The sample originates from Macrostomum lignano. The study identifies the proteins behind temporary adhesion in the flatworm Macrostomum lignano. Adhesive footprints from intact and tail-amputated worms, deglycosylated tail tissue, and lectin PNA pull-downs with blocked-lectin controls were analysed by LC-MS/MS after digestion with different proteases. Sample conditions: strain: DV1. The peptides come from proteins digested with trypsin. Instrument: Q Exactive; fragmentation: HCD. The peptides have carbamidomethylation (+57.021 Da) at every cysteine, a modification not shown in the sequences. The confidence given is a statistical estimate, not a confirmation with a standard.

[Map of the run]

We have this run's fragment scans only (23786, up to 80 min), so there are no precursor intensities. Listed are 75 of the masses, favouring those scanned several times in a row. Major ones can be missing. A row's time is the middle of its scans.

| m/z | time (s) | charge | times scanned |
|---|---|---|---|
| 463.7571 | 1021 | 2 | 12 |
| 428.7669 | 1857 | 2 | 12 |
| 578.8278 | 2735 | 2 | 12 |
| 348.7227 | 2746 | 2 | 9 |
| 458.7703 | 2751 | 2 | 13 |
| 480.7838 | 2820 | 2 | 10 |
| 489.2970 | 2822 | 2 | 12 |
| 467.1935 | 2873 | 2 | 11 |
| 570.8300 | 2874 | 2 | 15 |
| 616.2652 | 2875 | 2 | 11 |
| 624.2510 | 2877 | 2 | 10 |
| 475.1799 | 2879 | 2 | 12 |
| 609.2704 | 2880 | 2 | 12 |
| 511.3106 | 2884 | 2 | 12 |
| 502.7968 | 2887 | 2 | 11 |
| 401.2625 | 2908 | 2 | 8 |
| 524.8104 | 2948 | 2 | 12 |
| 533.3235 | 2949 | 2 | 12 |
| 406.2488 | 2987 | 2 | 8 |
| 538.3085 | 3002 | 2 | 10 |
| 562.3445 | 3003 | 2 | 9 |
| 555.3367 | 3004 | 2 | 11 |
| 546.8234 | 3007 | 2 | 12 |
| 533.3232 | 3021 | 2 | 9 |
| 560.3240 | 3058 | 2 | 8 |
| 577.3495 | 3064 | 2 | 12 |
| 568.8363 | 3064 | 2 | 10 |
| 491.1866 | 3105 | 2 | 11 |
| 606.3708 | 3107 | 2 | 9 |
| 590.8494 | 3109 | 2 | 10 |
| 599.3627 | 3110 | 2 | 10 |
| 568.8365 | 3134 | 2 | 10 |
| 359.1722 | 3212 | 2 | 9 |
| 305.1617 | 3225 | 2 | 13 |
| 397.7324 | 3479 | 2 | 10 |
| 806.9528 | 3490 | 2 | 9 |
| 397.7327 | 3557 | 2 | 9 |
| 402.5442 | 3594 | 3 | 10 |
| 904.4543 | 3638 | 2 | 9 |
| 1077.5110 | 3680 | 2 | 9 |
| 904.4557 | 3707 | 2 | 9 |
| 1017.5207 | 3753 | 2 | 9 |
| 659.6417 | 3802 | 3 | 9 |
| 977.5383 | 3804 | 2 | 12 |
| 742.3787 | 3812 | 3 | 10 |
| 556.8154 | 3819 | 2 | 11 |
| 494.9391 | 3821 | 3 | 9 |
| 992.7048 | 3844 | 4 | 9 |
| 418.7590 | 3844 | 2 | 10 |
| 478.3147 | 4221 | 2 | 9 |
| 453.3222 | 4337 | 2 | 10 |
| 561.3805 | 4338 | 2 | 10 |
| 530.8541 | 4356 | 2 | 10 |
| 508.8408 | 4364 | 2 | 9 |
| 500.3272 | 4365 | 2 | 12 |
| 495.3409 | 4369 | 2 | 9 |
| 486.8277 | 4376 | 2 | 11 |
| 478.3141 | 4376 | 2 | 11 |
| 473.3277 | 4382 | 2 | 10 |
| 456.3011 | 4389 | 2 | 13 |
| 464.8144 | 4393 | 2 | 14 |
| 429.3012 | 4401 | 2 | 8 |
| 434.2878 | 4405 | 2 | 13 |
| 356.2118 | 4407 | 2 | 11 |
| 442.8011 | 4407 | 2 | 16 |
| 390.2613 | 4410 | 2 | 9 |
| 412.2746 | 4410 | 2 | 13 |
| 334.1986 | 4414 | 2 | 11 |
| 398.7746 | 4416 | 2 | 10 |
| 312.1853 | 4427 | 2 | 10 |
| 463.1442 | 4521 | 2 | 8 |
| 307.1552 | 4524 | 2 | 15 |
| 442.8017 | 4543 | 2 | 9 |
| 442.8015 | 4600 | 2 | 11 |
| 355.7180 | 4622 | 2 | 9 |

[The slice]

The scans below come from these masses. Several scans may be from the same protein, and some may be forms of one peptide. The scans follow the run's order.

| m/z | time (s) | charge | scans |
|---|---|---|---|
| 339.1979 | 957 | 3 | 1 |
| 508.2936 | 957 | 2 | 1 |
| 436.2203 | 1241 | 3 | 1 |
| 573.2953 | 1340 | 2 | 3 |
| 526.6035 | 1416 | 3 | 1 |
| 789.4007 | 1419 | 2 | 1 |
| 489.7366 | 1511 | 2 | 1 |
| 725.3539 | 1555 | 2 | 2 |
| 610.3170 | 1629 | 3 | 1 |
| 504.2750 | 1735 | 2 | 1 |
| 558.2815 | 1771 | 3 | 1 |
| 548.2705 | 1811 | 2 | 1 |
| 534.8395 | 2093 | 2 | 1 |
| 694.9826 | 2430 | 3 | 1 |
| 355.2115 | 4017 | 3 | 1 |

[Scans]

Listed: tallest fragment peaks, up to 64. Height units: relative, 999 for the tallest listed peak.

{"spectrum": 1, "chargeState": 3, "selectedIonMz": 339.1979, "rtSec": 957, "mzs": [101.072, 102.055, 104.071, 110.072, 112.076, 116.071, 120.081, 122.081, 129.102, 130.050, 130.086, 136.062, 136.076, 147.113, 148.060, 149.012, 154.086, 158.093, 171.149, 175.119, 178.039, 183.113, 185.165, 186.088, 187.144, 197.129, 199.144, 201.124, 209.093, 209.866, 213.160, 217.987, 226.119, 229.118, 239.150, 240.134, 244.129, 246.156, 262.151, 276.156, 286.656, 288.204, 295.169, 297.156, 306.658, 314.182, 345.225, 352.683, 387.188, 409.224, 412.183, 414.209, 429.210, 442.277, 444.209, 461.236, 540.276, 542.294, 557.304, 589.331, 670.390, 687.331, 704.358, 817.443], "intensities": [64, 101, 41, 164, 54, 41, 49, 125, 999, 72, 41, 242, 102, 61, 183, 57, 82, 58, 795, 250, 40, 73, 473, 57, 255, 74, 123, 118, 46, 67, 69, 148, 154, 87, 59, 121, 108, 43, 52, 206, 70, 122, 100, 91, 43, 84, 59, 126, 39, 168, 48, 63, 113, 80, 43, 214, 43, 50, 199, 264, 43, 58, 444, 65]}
Top candidate: VVIDKGQKE, 99%
Source protein: Large ribosomal subunit protein uL2 (A0A1I8GTW6)
Interpreted peaks:
m/z 148.060: y1
m/z 276.156: y2
m/z 461.236: y4
m/z 589.331: y5
m/z 295.169: y5^2
m/z 704.358: y6
m/z 352.683: y6^2
m/z 817.443: y7
m/z 409.224: y7^2
m/z 199.144: b2
m/z 130.050: y1-H2O
m/z 387.188: y3-NH3
m/z 444.209: y4-NH3
m/z 286.656: y5-NH3^2
m/z 687.331: y6-NH3
m/z 171.149: a2
m/z 314.182: int KGQ
m/z 429.210: int DKGQ
m/z 442.277: int KGQK
m/z 101.072: immonium Q
m/z 102.055: immonium E

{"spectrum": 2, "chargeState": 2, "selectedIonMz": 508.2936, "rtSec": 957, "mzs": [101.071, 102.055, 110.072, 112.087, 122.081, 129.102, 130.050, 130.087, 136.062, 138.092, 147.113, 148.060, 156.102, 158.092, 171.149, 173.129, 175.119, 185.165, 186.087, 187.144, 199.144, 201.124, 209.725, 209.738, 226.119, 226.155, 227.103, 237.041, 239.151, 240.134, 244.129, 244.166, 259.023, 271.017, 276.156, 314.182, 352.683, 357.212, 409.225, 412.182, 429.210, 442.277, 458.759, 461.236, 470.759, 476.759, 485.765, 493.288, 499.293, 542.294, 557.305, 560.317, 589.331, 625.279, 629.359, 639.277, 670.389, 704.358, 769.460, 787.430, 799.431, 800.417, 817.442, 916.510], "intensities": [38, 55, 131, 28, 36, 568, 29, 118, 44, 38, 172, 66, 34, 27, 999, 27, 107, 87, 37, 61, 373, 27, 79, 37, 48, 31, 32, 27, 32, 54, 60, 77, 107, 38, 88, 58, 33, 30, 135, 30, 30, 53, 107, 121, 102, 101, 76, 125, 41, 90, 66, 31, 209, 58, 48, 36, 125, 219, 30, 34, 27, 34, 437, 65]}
Same neutral mass as scan 1, in a different charge state and at about the same time. Shared peaks include scan 1's y1, y2, y4, y5, y6, y6^2, y7 and y7^2.
Top candidate: VVIDKGQKE, 99%
Source protein: Large ribosomal subunit protein uL2 (A0A1I8GTW6)
Interpreted peaks:
m/z 148.060: y1
m/z 276.156: y2
m/z 461.236: y4
m/z 589.331: y5
m/z 704.358: y6
m/z 352.683: y6^2
m/z 817.442: y7
m/z 409.225: y7^2
m/z 916.510: y8
m/z 458.759: y8^2
m/z 199.144: b2
m/z 130.050: y1-H2O
m/z 799.431: y7-H2O
m/z 800.417: y7-NH3
m/z 171.149: a2
m/z 499.293: precursor-H2O^2
m/z 158.092: int GQ-CO
m/z 186.087: int GQ
m/z 244.129: int DK
m/z 314.182: int KGQ
m/z 357.212: int IDK
m/z 429.210: int DKGQ
m/z 442.277: int KGQK
m/z 101.071: immonium Q
m/z 102.055: immonium E

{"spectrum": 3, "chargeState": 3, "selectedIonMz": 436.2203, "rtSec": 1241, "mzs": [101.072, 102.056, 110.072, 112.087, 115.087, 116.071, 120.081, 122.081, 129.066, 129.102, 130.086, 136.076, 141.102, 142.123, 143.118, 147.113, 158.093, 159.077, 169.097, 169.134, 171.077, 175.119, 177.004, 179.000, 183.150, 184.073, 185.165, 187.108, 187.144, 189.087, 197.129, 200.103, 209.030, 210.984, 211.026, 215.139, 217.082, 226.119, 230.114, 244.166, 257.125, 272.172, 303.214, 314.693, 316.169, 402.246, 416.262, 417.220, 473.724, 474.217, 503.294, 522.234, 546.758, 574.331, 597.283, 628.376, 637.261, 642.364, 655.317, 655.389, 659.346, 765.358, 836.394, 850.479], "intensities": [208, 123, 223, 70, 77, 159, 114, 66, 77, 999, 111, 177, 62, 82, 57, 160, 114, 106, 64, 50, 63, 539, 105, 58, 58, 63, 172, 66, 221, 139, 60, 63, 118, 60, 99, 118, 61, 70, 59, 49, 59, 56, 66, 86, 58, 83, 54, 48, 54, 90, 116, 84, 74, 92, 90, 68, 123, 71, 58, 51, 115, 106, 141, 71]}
Top candidate: ITGAQAKDEMSR, 99%
Source protein: Dynamin-type G domain-containing protein (BOX15_Mlig000823g1, A0A267EC43)
Interpreted peaks:
m/z 175.119: y1
m/z 522.234: y4
m/z 637.261: y5
m/z 765.358: y6
m/z 836.394: y7
m/z 546.758: y10^2
m/z 597.283: y11^2
m/z 215.139: b2
m/z 158.093: y1-NH3
m/z 473.724: y8-H2O^2
m/z 474.217: y8-NH3^2
m/z 197.129: b2-H2O
m/z 187.144: a2
m/z 244.166: a3
m/z 230.114: int TGA
m/z 257.125: int GAQ
m/z 101.072: immonium Q
m/z 102.056: immonium E
m/z 112.087: immonium R-NH3

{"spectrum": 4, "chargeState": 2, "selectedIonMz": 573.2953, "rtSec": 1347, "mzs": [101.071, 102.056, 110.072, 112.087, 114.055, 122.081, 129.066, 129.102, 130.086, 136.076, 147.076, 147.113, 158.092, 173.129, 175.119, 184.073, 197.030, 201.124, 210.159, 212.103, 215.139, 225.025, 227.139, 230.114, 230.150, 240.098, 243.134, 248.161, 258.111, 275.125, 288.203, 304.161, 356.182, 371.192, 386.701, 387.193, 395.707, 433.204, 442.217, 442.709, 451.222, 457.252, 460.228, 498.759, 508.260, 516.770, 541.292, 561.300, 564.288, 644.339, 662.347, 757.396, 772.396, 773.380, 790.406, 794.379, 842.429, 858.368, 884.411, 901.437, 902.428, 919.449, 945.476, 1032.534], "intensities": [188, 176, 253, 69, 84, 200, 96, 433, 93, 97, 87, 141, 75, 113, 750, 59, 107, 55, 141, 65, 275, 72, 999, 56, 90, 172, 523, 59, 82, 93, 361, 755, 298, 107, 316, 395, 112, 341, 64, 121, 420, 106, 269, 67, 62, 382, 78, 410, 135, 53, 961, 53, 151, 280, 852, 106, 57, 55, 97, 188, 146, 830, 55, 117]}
Top candidate: [Acetyl]-ALEQTKEER, 99%
Source protein: Pathogen-related protein (BOX15_Mlig025832g1, A0A267F104)
Interpreted peaks:
m/z 175.119: y1
m/z 304.161: y2
m/z 433.204: y3
m/z 561.300: y4
m/z 662.347: y5
m/z 790.406: y6
m/z 395.707: y6^2
m/z 919.449: y7
m/z 460.228: y7^2
m/z 1032.534: y8
m/z 516.770: y8^2
m/z 114.055: b1
m/z 227.139: b2
m/z 356.182: b3
m/z 842.429: b7
m/z 158.092: y1-NH3
m/z 644.339: y5-H2O
m/z 772.396: y6-H2O
m/z 773.380: y6-NH3
m/z 386.701: y6-H2O^2
m/z 387.193: y6-NH3^2
m/z 901.437: y7-H2O
m/z 902.428: y7-NH3
m/z 451.222: y7-H2O^2
m/z 508.260: y8-NH3^2
m/z 564.288: precursor-H2O^2
m/z 212.103: int QT-H2O
m/z 215.139: int LE-CO
m/z 230.114: int QT
m/z 230.150: int TK
m/z 240.098: int EQ-H2O
m/z 243.134: int LE
m/z 258.111: int EQ
m/z 371.192: int LEQ
m/z 101.071: immonium Q
m/z 102.056: immonium E
m/z 112.087: immonium R-NH3

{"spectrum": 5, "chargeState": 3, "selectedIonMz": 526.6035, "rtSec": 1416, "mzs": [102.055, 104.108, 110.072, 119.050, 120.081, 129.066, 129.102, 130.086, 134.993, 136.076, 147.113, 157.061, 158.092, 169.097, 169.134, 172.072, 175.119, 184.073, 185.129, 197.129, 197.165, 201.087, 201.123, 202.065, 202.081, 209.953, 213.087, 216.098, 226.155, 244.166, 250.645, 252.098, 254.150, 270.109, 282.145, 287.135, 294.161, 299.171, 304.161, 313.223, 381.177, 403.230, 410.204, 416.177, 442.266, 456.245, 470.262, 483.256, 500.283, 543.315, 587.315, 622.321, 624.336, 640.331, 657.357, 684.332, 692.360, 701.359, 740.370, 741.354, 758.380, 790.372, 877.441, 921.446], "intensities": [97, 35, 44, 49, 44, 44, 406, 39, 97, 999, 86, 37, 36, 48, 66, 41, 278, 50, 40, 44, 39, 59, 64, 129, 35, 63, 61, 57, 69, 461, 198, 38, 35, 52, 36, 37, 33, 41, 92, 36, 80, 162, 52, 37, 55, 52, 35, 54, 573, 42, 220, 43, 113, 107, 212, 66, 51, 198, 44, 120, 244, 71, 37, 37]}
Top candidate: KIAETNYGNSPVER, 99%
Source protein: Secreted protein (A0A1I8I3R7)
Interpreted peaks:
m/z 175.119: y1
m/z 304.161: y2
m/z 403.230: y3
m/z 500.283: y4
m/z 250.645: y4^2
m/z 587.315: y5
m/z 294.161: y5^2
m/z 701.359: y6
m/z 758.380: y7
m/z 921.446: y8
m/z 313.223: b3
m/z 442.266: b4
m/z 543.315: b5
m/z 657.357: b6
m/z 877.441: b8
m/z 158.092: y1-NH3
m/z 287.135: y2-NH3
m/z 483.256: y4-NH3
m/z 684.332: y6-NH3
m/z 740.370: y7-H2O
m/z 741.354: y7-NH3
m/z 640.331: b6-NH3
m/z 169.134: int PV-CO
m/z 172.072: int GN
m/z 184.073: int NS-H2O
m/z 185.129: int IA
m/z 197.129: int PV
m/z 201.087: int AE
m/z 202.081: int NS
m/z 216.098: int TN
m/z 416.177: int AETN
m/z 102.055: immonium E
m/z 136.076: immonium Y

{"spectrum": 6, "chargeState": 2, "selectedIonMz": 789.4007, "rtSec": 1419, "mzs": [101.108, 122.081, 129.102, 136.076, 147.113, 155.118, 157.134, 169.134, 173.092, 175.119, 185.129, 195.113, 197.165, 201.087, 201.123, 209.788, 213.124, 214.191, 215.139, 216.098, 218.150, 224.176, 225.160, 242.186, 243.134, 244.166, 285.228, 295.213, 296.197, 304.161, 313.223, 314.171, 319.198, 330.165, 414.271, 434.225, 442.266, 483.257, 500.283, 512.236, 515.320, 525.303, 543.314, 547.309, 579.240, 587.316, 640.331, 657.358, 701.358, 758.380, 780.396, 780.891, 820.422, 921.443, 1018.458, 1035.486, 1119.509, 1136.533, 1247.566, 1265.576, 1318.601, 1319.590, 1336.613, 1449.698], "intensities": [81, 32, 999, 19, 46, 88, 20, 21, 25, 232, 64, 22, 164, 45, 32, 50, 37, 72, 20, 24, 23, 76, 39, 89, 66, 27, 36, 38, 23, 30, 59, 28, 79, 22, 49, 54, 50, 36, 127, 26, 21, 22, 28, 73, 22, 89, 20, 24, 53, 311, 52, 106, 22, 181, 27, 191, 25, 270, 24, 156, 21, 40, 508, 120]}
Same neutral mass as scan 5, at another charge and at about the same time. Recurring here: that scan's b6, y1, y2, y4, y5, y6, y7 and y8.
Top candidate: KIAETNYGNSPVER, 99%
Source protein: Secreted protein (A0A1I8I3R7)
Interpreted peaks:
m/z 175.119: y1
m/z 304.161: y2
m/z 500.283: y4
m/z 587.316: y5
m/z 701.358: y6
m/z 758.380: y7
m/z 921.443: y8
m/z 1035.486: y9
m/z 1136.533: y10
m/z 1265.576: y11
m/z 1336.613: y12
m/z 1449.698: y13
m/z 242.186: b2
m/z 313.223: b3
m/z 442.266: b4
m/z 543.314: b5
m/z 657.358: b6
m/z 820.422: b7
m/z 483.257: y4-NH3
m/z 1018.458: y9-NH3
m/z 1119.509: y10-NH3
m/z 1247.566: y11-H2O
m/z 1318.601: y12-H2O
m/z 1319.590: y12-NH3
m/z 224.176: b2-H2O
m/z 225.160: b2-NH3
m/z 295.213: b3-H2O
m/z 296.197: b3-NH3
m/z 525.303: b5-H2O
m/z 640.331: b6-NH3
m/z 101.108: a1
m/z 214.191: a2
m/z 285.228: a3
m/z 414.271: a4
m/z 515.320: a5
m/z 780.396: precursor-H2O^2
m/z 780.891: precursor-NH3^2
m/z 157.134: int IA-CO
m/z 173.092: int AE-CO
m/z 185.129: int IA
m/z 201.087: int AE
m/z 216.098: int TN
m/z 314.171: int IAE
m/z 136.076: immonium Y

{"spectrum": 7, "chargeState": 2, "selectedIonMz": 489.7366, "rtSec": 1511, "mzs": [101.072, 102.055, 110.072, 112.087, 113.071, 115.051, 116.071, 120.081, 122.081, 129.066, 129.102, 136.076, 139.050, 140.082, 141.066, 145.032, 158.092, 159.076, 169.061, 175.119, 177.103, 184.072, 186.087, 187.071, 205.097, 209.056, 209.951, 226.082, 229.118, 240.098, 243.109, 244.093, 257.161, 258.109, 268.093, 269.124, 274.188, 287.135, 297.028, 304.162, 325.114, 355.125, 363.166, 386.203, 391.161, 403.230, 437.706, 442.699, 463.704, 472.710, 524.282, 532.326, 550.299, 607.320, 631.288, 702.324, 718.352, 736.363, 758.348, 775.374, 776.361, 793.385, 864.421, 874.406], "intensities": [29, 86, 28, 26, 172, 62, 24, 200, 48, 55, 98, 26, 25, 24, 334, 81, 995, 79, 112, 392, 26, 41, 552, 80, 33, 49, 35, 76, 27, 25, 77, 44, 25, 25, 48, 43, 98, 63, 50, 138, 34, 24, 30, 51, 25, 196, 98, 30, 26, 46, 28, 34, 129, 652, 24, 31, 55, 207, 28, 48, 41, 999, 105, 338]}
Top candidate: NAGEGFVER, 99%
Source protein: Secreted protein (A0A1I8I3R7)
Interpreted peaks:
m/z 175.119: y1
m/z 304.162: y2
m/z 403.230: y3
m/z 550.299: y4
m/z 607.320: y5
m/z 736.363: y6
m/z 793.385: y7
m/z 864.421: y8
m/z 186.087: b2
m/z 243.109: b3
m/z 287.135: y2-NH3
m/z 386.203: y3-NH3
m/z 718.352: y6-H2O
m/z 775.374: y7-H2O
m/z 776.361: y7-NH3
m/z 169.061: b2-NH3
m/z 226.082: b3-NH3
m/z 355.125: b4-NH3
m/z 158.092: a2
m/z 101.072: int AG-CO
m/z 129.066: int AG
m/z 159.076: int GE-CO
m/z 177.103: int GF-CO
m/z 187.071: int GE
m/z 205.097: int GF
m/z 229.118: int VE
m/z 240.098: int AGE-H2O
m/z 244.093: int GEG
m/z 258.109: int AGE
m/z 391.161: int GEGF
m/z 102.055: immonium E
m/z 112.087: immonium R-NH3
m/z 120.081: immonium F

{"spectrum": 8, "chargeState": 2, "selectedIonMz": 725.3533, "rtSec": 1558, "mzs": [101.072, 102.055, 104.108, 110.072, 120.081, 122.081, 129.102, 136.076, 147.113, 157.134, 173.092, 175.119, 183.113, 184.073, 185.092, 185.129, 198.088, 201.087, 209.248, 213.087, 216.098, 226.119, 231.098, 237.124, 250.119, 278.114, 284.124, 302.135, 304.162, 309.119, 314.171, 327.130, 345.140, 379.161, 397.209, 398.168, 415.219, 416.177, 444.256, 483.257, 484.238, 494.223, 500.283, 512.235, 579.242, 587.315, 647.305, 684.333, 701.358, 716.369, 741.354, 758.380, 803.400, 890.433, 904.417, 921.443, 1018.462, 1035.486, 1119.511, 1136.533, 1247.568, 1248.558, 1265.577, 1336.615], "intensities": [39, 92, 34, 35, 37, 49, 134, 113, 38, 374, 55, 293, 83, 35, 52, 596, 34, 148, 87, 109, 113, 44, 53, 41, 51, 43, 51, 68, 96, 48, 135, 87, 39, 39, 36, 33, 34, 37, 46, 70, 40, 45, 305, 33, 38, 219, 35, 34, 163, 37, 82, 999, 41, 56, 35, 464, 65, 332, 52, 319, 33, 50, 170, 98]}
Relative to scan 6, the neutral mass is about 128.09 Da lighter. Shared peaks include scan 6's y5, y6, y7, y8, y9, y10, y11 and y12. Moved by the same mass: that scan's b3 to 185.129 (b2 here), b4 to 314.171 (b3 here), b5 to 415.219 (b4 here).
Top candidate: IAETNYGNSPVER, 99%
Source protein: Secreted protein (A0A1I8I3R7)
Interpreted peaks:
m/z 175.119: y1
m/z 304.162: y2
m/z 500.283: y4
m/z 587.315: y5
m/z 701.358: y6
m/z 758.380: y7
m/z 921.443: y8
m/z 1035.486: y9
m/z 1136.533: y10
m/z 1265.577: y11
m/z 1336.615: y12
m/z 185.129: b2
m/z 314.171: b3
m/z 415.219: b4
m/z 483.257: y4-NH3
m/z 684.333: y6-NH3
m/z 741.354: y7-NH3
m/z 904.417: y8-NH3
m/z 1018.462: y9-NH3
m/z 1119.511: y10-NH3
m/z 1247.568: y11-H2O
m/z 1248.558: y11-NH3
m/z 397.209: b4-H2O
m/z 512.235: b5-NH3
m/z 157.134: a2
m/z 173.092: int AE-CO
m/z 185.092: int SP
m/z 198.088: int TN-H2O
m/z 201.087: int AE
m/z 213.087: int ET-H2O
m/z 216.098: int TN
m/z 231.098: int ET
m/z 250.119: int NY-CO
m/z 278.114: int NY
m/z 284.124: int AET-H2O
m/z 302.135: int AET
m/z 327.130: int ETN-H2O
m/z 345.140: int ETN
m/z 379.161: int TNY
m/z 416.177: int AETN
m/z 102.055: immonium E
m/z 136.076: immonium Y

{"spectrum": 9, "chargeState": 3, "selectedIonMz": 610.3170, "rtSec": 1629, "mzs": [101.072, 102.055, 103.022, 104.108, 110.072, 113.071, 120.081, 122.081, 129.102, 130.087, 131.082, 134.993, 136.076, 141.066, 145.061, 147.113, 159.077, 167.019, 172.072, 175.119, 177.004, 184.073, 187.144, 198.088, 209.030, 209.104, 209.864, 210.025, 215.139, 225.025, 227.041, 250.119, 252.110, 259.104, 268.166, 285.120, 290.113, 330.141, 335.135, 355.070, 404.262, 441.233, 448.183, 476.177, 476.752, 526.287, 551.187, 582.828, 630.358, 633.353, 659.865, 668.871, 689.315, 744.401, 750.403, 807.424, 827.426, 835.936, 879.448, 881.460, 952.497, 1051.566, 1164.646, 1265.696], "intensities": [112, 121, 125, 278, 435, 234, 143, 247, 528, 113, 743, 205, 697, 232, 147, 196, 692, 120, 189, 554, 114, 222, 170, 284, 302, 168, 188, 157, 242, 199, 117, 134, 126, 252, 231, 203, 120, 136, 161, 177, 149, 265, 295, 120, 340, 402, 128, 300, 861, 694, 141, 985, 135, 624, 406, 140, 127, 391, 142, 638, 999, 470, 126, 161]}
Top candidate: ASGNYATLVAHNPETKR, 99%
Source protein: a variant or close relative of Large ribosomal subunit protein uL2 (A0A1I8GTW6)
Interpreted peaks:
m/z 175.119: y1
m/z 404.262: y3
m/z 630.358: y5
m/z 744.401: y6
m/z 881.460: y7
m/z 441.233: y7^2
m/z 952.497: y8
m/z 476.752: y8^2
m/z 1051.566: y9
m/z 526.287: y9^2
m/z 1164.646: y10
m/z 582.828: y10^2
m/z 1265.696: y11
m/z 633.353: y11^2
m/z 668.871: y12^2
m/z 750.403: y13^2
m/z 807.424: y14^2
m/z 835.936: y15^2
m/z 879.448: y16^2
m/z 159.077: b2
m/z 330.141: b4
m/z 659.865: y12-H2O^2
m/z 827.426: y15-NH3^2
m/z 141.066: b2-H2O
m/z 198.088: b3-H2O
m/z 476.177: b5-NH3
m/z 131.082: a2
m/z 145.061: int SG
m/z 172.072: int GN
m/z 187.144: int TL-CO
m/z 209.104: int AH
m/z 215.139: int TL
m/z 252.110: int HN
m/z 259.104: int SGN
m/z 335.135: int GNY
m/z 102.055: immonium E
m/z 110.072: immonium H
m/z 136.076: immonium Y

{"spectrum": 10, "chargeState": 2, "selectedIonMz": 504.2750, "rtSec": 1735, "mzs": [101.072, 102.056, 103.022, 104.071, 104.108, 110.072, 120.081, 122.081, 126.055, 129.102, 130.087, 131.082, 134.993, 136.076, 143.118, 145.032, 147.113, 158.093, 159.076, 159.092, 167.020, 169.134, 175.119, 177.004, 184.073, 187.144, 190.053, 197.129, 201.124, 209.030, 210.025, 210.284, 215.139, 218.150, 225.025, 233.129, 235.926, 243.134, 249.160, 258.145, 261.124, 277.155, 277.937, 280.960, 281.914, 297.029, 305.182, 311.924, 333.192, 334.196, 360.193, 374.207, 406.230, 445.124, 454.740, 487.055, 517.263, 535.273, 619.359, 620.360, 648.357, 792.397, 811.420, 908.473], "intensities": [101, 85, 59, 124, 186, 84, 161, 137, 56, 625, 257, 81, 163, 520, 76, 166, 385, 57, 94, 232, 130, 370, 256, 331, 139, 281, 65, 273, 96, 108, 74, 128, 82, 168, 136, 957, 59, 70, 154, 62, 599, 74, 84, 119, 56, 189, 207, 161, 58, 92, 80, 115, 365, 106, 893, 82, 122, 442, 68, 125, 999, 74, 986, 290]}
Top candidate: VPYIETSAK, 99%
Source protein: small monomeric GTPase (BOX15_Mlig000760g7, A0A267DLS4)
Interpreted peaks:
m/z 147.113: y1
m/z 218.150: y2
m/z 305.182: y3
m/z 406.230: y4
m/z 535.273: y5
m/z 648.357: y6
m/z 811.420: y7
m/z 908.473: y8
m/z 454.740: y8^2
m/z 197.129: b2
m/z 360.193: b3
m/z 129.102: y1-H2O
m/z 130.087: y1-NH3
m/z 201.124: y2-NH3
m/z 517.263: y5-H2O
m/z 169.134: a2
m/z 131.082: int SA-CO
m/z 159.076: int SA
m/z 215.139: int IE-CO
m/z 233.129: int PY-CO
m/z 243.134: int IE
m/z 249.160: int YI-CO
m/z 261.124: int PY
m/z 277.155: int YI
m/z 374.207: int PYI
m/z 102.056: immonium E
m/z 136.076: immonium Y

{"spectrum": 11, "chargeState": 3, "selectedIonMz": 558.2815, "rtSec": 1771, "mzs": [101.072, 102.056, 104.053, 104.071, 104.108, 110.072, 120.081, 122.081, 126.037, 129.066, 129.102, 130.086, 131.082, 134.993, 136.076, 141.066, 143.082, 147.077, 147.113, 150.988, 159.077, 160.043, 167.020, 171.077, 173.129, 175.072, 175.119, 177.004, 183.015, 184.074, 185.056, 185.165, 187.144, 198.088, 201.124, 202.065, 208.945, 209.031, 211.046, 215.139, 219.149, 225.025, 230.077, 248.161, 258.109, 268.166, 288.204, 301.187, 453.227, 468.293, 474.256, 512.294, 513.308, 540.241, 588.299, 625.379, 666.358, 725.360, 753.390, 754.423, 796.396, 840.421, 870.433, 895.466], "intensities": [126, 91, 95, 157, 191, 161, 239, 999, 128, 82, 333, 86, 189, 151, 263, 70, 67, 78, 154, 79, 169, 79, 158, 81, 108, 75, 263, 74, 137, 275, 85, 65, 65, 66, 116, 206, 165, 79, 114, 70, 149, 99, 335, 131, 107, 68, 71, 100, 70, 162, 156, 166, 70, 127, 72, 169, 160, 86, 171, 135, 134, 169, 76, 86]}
Against scan 9, the neutral mass is about 156.11 Da lighter. Shared peaks include that scan's b2. Moved by the same mass: scan 9's y3 to 248.161 (y2 here), y5 to 474.256 (y4 here), y6 to 588.299 (y5 here), y7 to 725.360 (y6 here), y8 to 796.396 (y7 here).
Top candidate: ASGNYATLVAHNPETK, 99%
Source protein: a variant or close relative of Large ribosomal subunit protein uL2 (A0A1I8GTW6)
Interpreted peaks:
m/z 147.113: y1
m/z 248.161: y2
m/z 474.256: y4
m/z 588.299: y5
m/z 725.360: y6
m/z 796.396: y7
m/z 895.466: y8
m/z 159.077: b2
m/z 129.102: y1-H2O
m/z 130.086: y1-NH3
m/z 141.066: b2-H2O
m/z 198.088: b3-H2O
m/z 131.082: a2
m/z 102.056: immonium E
m/z 110.072: immonium H
m/z 136.076: immonium Y

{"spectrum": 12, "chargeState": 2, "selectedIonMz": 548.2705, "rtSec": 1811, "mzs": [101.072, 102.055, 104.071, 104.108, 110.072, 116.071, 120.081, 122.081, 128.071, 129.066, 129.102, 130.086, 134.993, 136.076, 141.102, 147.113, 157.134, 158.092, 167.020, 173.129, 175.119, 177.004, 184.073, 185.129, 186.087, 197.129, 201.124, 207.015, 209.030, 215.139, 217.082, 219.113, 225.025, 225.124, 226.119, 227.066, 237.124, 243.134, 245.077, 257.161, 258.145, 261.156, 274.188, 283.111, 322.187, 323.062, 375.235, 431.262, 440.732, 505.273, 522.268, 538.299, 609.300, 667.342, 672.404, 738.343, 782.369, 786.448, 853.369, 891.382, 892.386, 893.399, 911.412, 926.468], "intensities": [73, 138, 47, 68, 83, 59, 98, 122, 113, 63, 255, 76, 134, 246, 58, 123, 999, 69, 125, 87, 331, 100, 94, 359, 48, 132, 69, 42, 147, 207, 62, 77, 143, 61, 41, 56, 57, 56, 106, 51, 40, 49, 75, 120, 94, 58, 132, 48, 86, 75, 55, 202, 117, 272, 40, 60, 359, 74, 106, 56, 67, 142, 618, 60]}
Top candidate: ALEDEYTVR, 99%
Source protein: Calponin-homology (CH) domain-containing protein (A0A1I8IVP6)
Interpreted peaks:
m/z 175.119: y1
m/z 274.188: y2
m/z 375.235: y3
m/z 538.299: y4
m/z 667.342: y5
m/z 782.369: y6
m/z 911.412: y7
m/z 185.129: b2
m/z 158.092: y1-NH3
m/z 257.161: y2-NH3
m/z 893.399: y7-H2O
m/z 157.134: a2
m/z 173.129: int TV-CO
m/z 201.124: int TV
m/z 215.139: int LE-CO
m/z 217.082: int ED-CO
m/z 225.124: int LE-H2O
m/z 227.066: int ED-H2O
m/z 243.134: int LE
m/z 245.077: int ED
m/z 102.055: immonium E
m/z 136.076: immonium Y

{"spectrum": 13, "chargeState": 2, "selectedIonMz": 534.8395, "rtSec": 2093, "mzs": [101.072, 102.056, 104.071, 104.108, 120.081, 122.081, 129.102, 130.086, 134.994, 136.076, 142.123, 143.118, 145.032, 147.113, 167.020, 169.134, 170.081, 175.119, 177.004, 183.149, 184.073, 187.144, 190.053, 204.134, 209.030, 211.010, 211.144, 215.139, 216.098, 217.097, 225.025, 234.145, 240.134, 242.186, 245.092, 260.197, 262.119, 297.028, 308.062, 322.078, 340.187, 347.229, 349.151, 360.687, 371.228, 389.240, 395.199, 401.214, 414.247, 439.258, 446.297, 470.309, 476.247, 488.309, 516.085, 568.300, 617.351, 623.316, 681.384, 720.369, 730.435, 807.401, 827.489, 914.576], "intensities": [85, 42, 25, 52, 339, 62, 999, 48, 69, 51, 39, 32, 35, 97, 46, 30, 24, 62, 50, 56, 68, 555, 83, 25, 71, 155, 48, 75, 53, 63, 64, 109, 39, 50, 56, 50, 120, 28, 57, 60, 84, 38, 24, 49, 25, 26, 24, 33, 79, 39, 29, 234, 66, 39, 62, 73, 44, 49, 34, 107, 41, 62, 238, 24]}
Top candidate: LKPLEVELK, 90%
Source protein: GOLD domain-containing protein (A0A1I8IK50)
Interpreted peaks:
m/z 147.113: y1
m/z 260.197: y2
m/z 389.240: y3
m/z 488.309: y4
m/z 617.351: y5
m/z 730.435: y6
m/z 827.489: y7
m/z 414.247: y7^2
m/z 242.186: b2
m/z 129.102: y1-H2O
m/z 130.086: y1-NH3
m/z 371.228: y3-H2O
m/z 102.056: immonium E
Apparently also in the isolation window: FNSPFSNAGK [z=2] - y2 204.134, b2 262.119, b3 349.151, y5 476.247, y6 623.316, y7 720.369, y8 807.401

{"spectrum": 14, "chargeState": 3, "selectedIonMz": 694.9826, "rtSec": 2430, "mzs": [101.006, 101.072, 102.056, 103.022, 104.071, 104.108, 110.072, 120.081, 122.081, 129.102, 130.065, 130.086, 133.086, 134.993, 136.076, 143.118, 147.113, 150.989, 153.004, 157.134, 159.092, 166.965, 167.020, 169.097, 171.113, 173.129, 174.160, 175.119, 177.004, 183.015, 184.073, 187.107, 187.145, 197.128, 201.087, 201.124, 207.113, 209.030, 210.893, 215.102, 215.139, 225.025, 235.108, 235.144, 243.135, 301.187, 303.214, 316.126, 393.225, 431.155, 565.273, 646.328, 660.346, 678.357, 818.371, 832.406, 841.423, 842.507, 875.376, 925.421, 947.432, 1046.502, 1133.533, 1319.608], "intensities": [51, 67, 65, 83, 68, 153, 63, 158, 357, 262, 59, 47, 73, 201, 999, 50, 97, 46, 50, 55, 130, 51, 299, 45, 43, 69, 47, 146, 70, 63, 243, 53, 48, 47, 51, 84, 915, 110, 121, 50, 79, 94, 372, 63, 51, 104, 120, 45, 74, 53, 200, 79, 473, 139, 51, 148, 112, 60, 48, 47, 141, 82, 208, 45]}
Top candidate: AYVDSNNWSVDWNNDRK, 99%
Source protein: Secreted protein (A0A1I8I3R7)
Interpreted peaks:
m/z 147.113: y1
m/z 303.214: y2
m/z 646.328: y5
m/z 832.406: y6
m/z 947.432: y7
m/z 1046.502: y8
m/z 1133.533: y9
m/z 1319.608: y10
m/z 875.376: y14^2
m/z 235.108: b2
m/z 129.102: y1-H2O
m/z 130.086: y1-NH3
m/z 207.113: a2
m/z 316.126: int SNN
m/z 431.155: int DSNN
m/z 136.076: immonium Y
m/z 159.092: immonium W

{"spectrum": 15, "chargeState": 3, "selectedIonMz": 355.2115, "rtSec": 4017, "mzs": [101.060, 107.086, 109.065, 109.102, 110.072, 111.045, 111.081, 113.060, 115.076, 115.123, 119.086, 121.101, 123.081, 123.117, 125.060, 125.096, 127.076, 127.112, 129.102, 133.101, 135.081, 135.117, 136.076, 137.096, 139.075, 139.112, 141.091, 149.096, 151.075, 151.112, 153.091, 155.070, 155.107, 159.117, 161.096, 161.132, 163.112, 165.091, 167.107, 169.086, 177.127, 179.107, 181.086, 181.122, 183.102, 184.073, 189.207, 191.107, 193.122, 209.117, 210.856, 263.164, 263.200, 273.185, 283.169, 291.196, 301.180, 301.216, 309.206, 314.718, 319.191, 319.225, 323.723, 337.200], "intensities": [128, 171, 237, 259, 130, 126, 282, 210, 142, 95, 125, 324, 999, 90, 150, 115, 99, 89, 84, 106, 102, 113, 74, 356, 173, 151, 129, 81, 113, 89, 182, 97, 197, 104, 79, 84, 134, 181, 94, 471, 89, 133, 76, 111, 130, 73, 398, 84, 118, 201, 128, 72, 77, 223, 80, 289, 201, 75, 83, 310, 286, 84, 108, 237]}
Top candidate: not identified

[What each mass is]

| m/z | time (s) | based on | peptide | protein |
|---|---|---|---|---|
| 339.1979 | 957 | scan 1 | VVIDKGQKE | Large ribosomal subunit protein uL2 (A0A1I8GTW6) |
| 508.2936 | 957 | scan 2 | VVIDKGQKE | Large ribosomal subunit protein uL2 (A0A1I8GTW6) |
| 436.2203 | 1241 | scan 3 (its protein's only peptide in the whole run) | ITGAQAKDEMSR | Dynamin-type G domain-containing protein (A0A267EC43) (rests on one peptide) |
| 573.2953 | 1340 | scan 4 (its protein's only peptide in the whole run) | [Acetyl]-ALEQTKEER | Pathogen-related protein (A0A267F104) (rests on one peptide) |
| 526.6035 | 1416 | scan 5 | KIAETNYGNSPVER | Secreted protein (A0A1I8I3R7) |
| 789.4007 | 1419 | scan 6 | KIAETNYGNSPVER | Secreted protein (A0A1I8I3R7) |
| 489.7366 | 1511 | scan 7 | NAGEGFVER | Secreted protein (A0A1I8I3R7) |
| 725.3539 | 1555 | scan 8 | IAETNYGNSPVER | Secreted protein (A0A1I8I3R7) |
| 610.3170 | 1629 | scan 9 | ASGNYATLVAHNPETKR | a variant or close relative of Large ribosomal subunit protein uL2 (A0A1I8GTW6) |
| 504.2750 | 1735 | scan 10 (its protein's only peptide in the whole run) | VPYIETSAK | small monomeric GTPase (A0A267DLS4) (rests on one peptide) |
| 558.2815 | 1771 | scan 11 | ASGNYATLVAHNPETK | a variant or close relative of Large ribosomal subunit protein uL2 (A0A1I8GTW6) |
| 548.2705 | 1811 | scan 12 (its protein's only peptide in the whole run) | ALEDEYTVR | Calponin-homology (CH) domain-containing protein (A0A1I8IVP6) (rests on one peptide) |
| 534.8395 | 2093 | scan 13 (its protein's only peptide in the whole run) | LKPLEVELK | GOLD domain-containing protein (A0A1I8IK50) (rests on one peptide) |
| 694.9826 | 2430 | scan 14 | AYVDSNNWSVDWNNDRK | Secreted protein (A0A1I8I3R7) |
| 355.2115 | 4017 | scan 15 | unknown | - |

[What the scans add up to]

- Scans 1, 2, 9 and 11: 3 peptides of Large ribosomal subunit protein uL2 (A0A1I8GTW6) or of its close relatives.
- Scans 5, 6, 7, 8 and 14: 4 peptides of Secreted protein (A0A1I8I3R7). These scans cover residues 132-145, 167-175 and 179-195 of its 202 residues.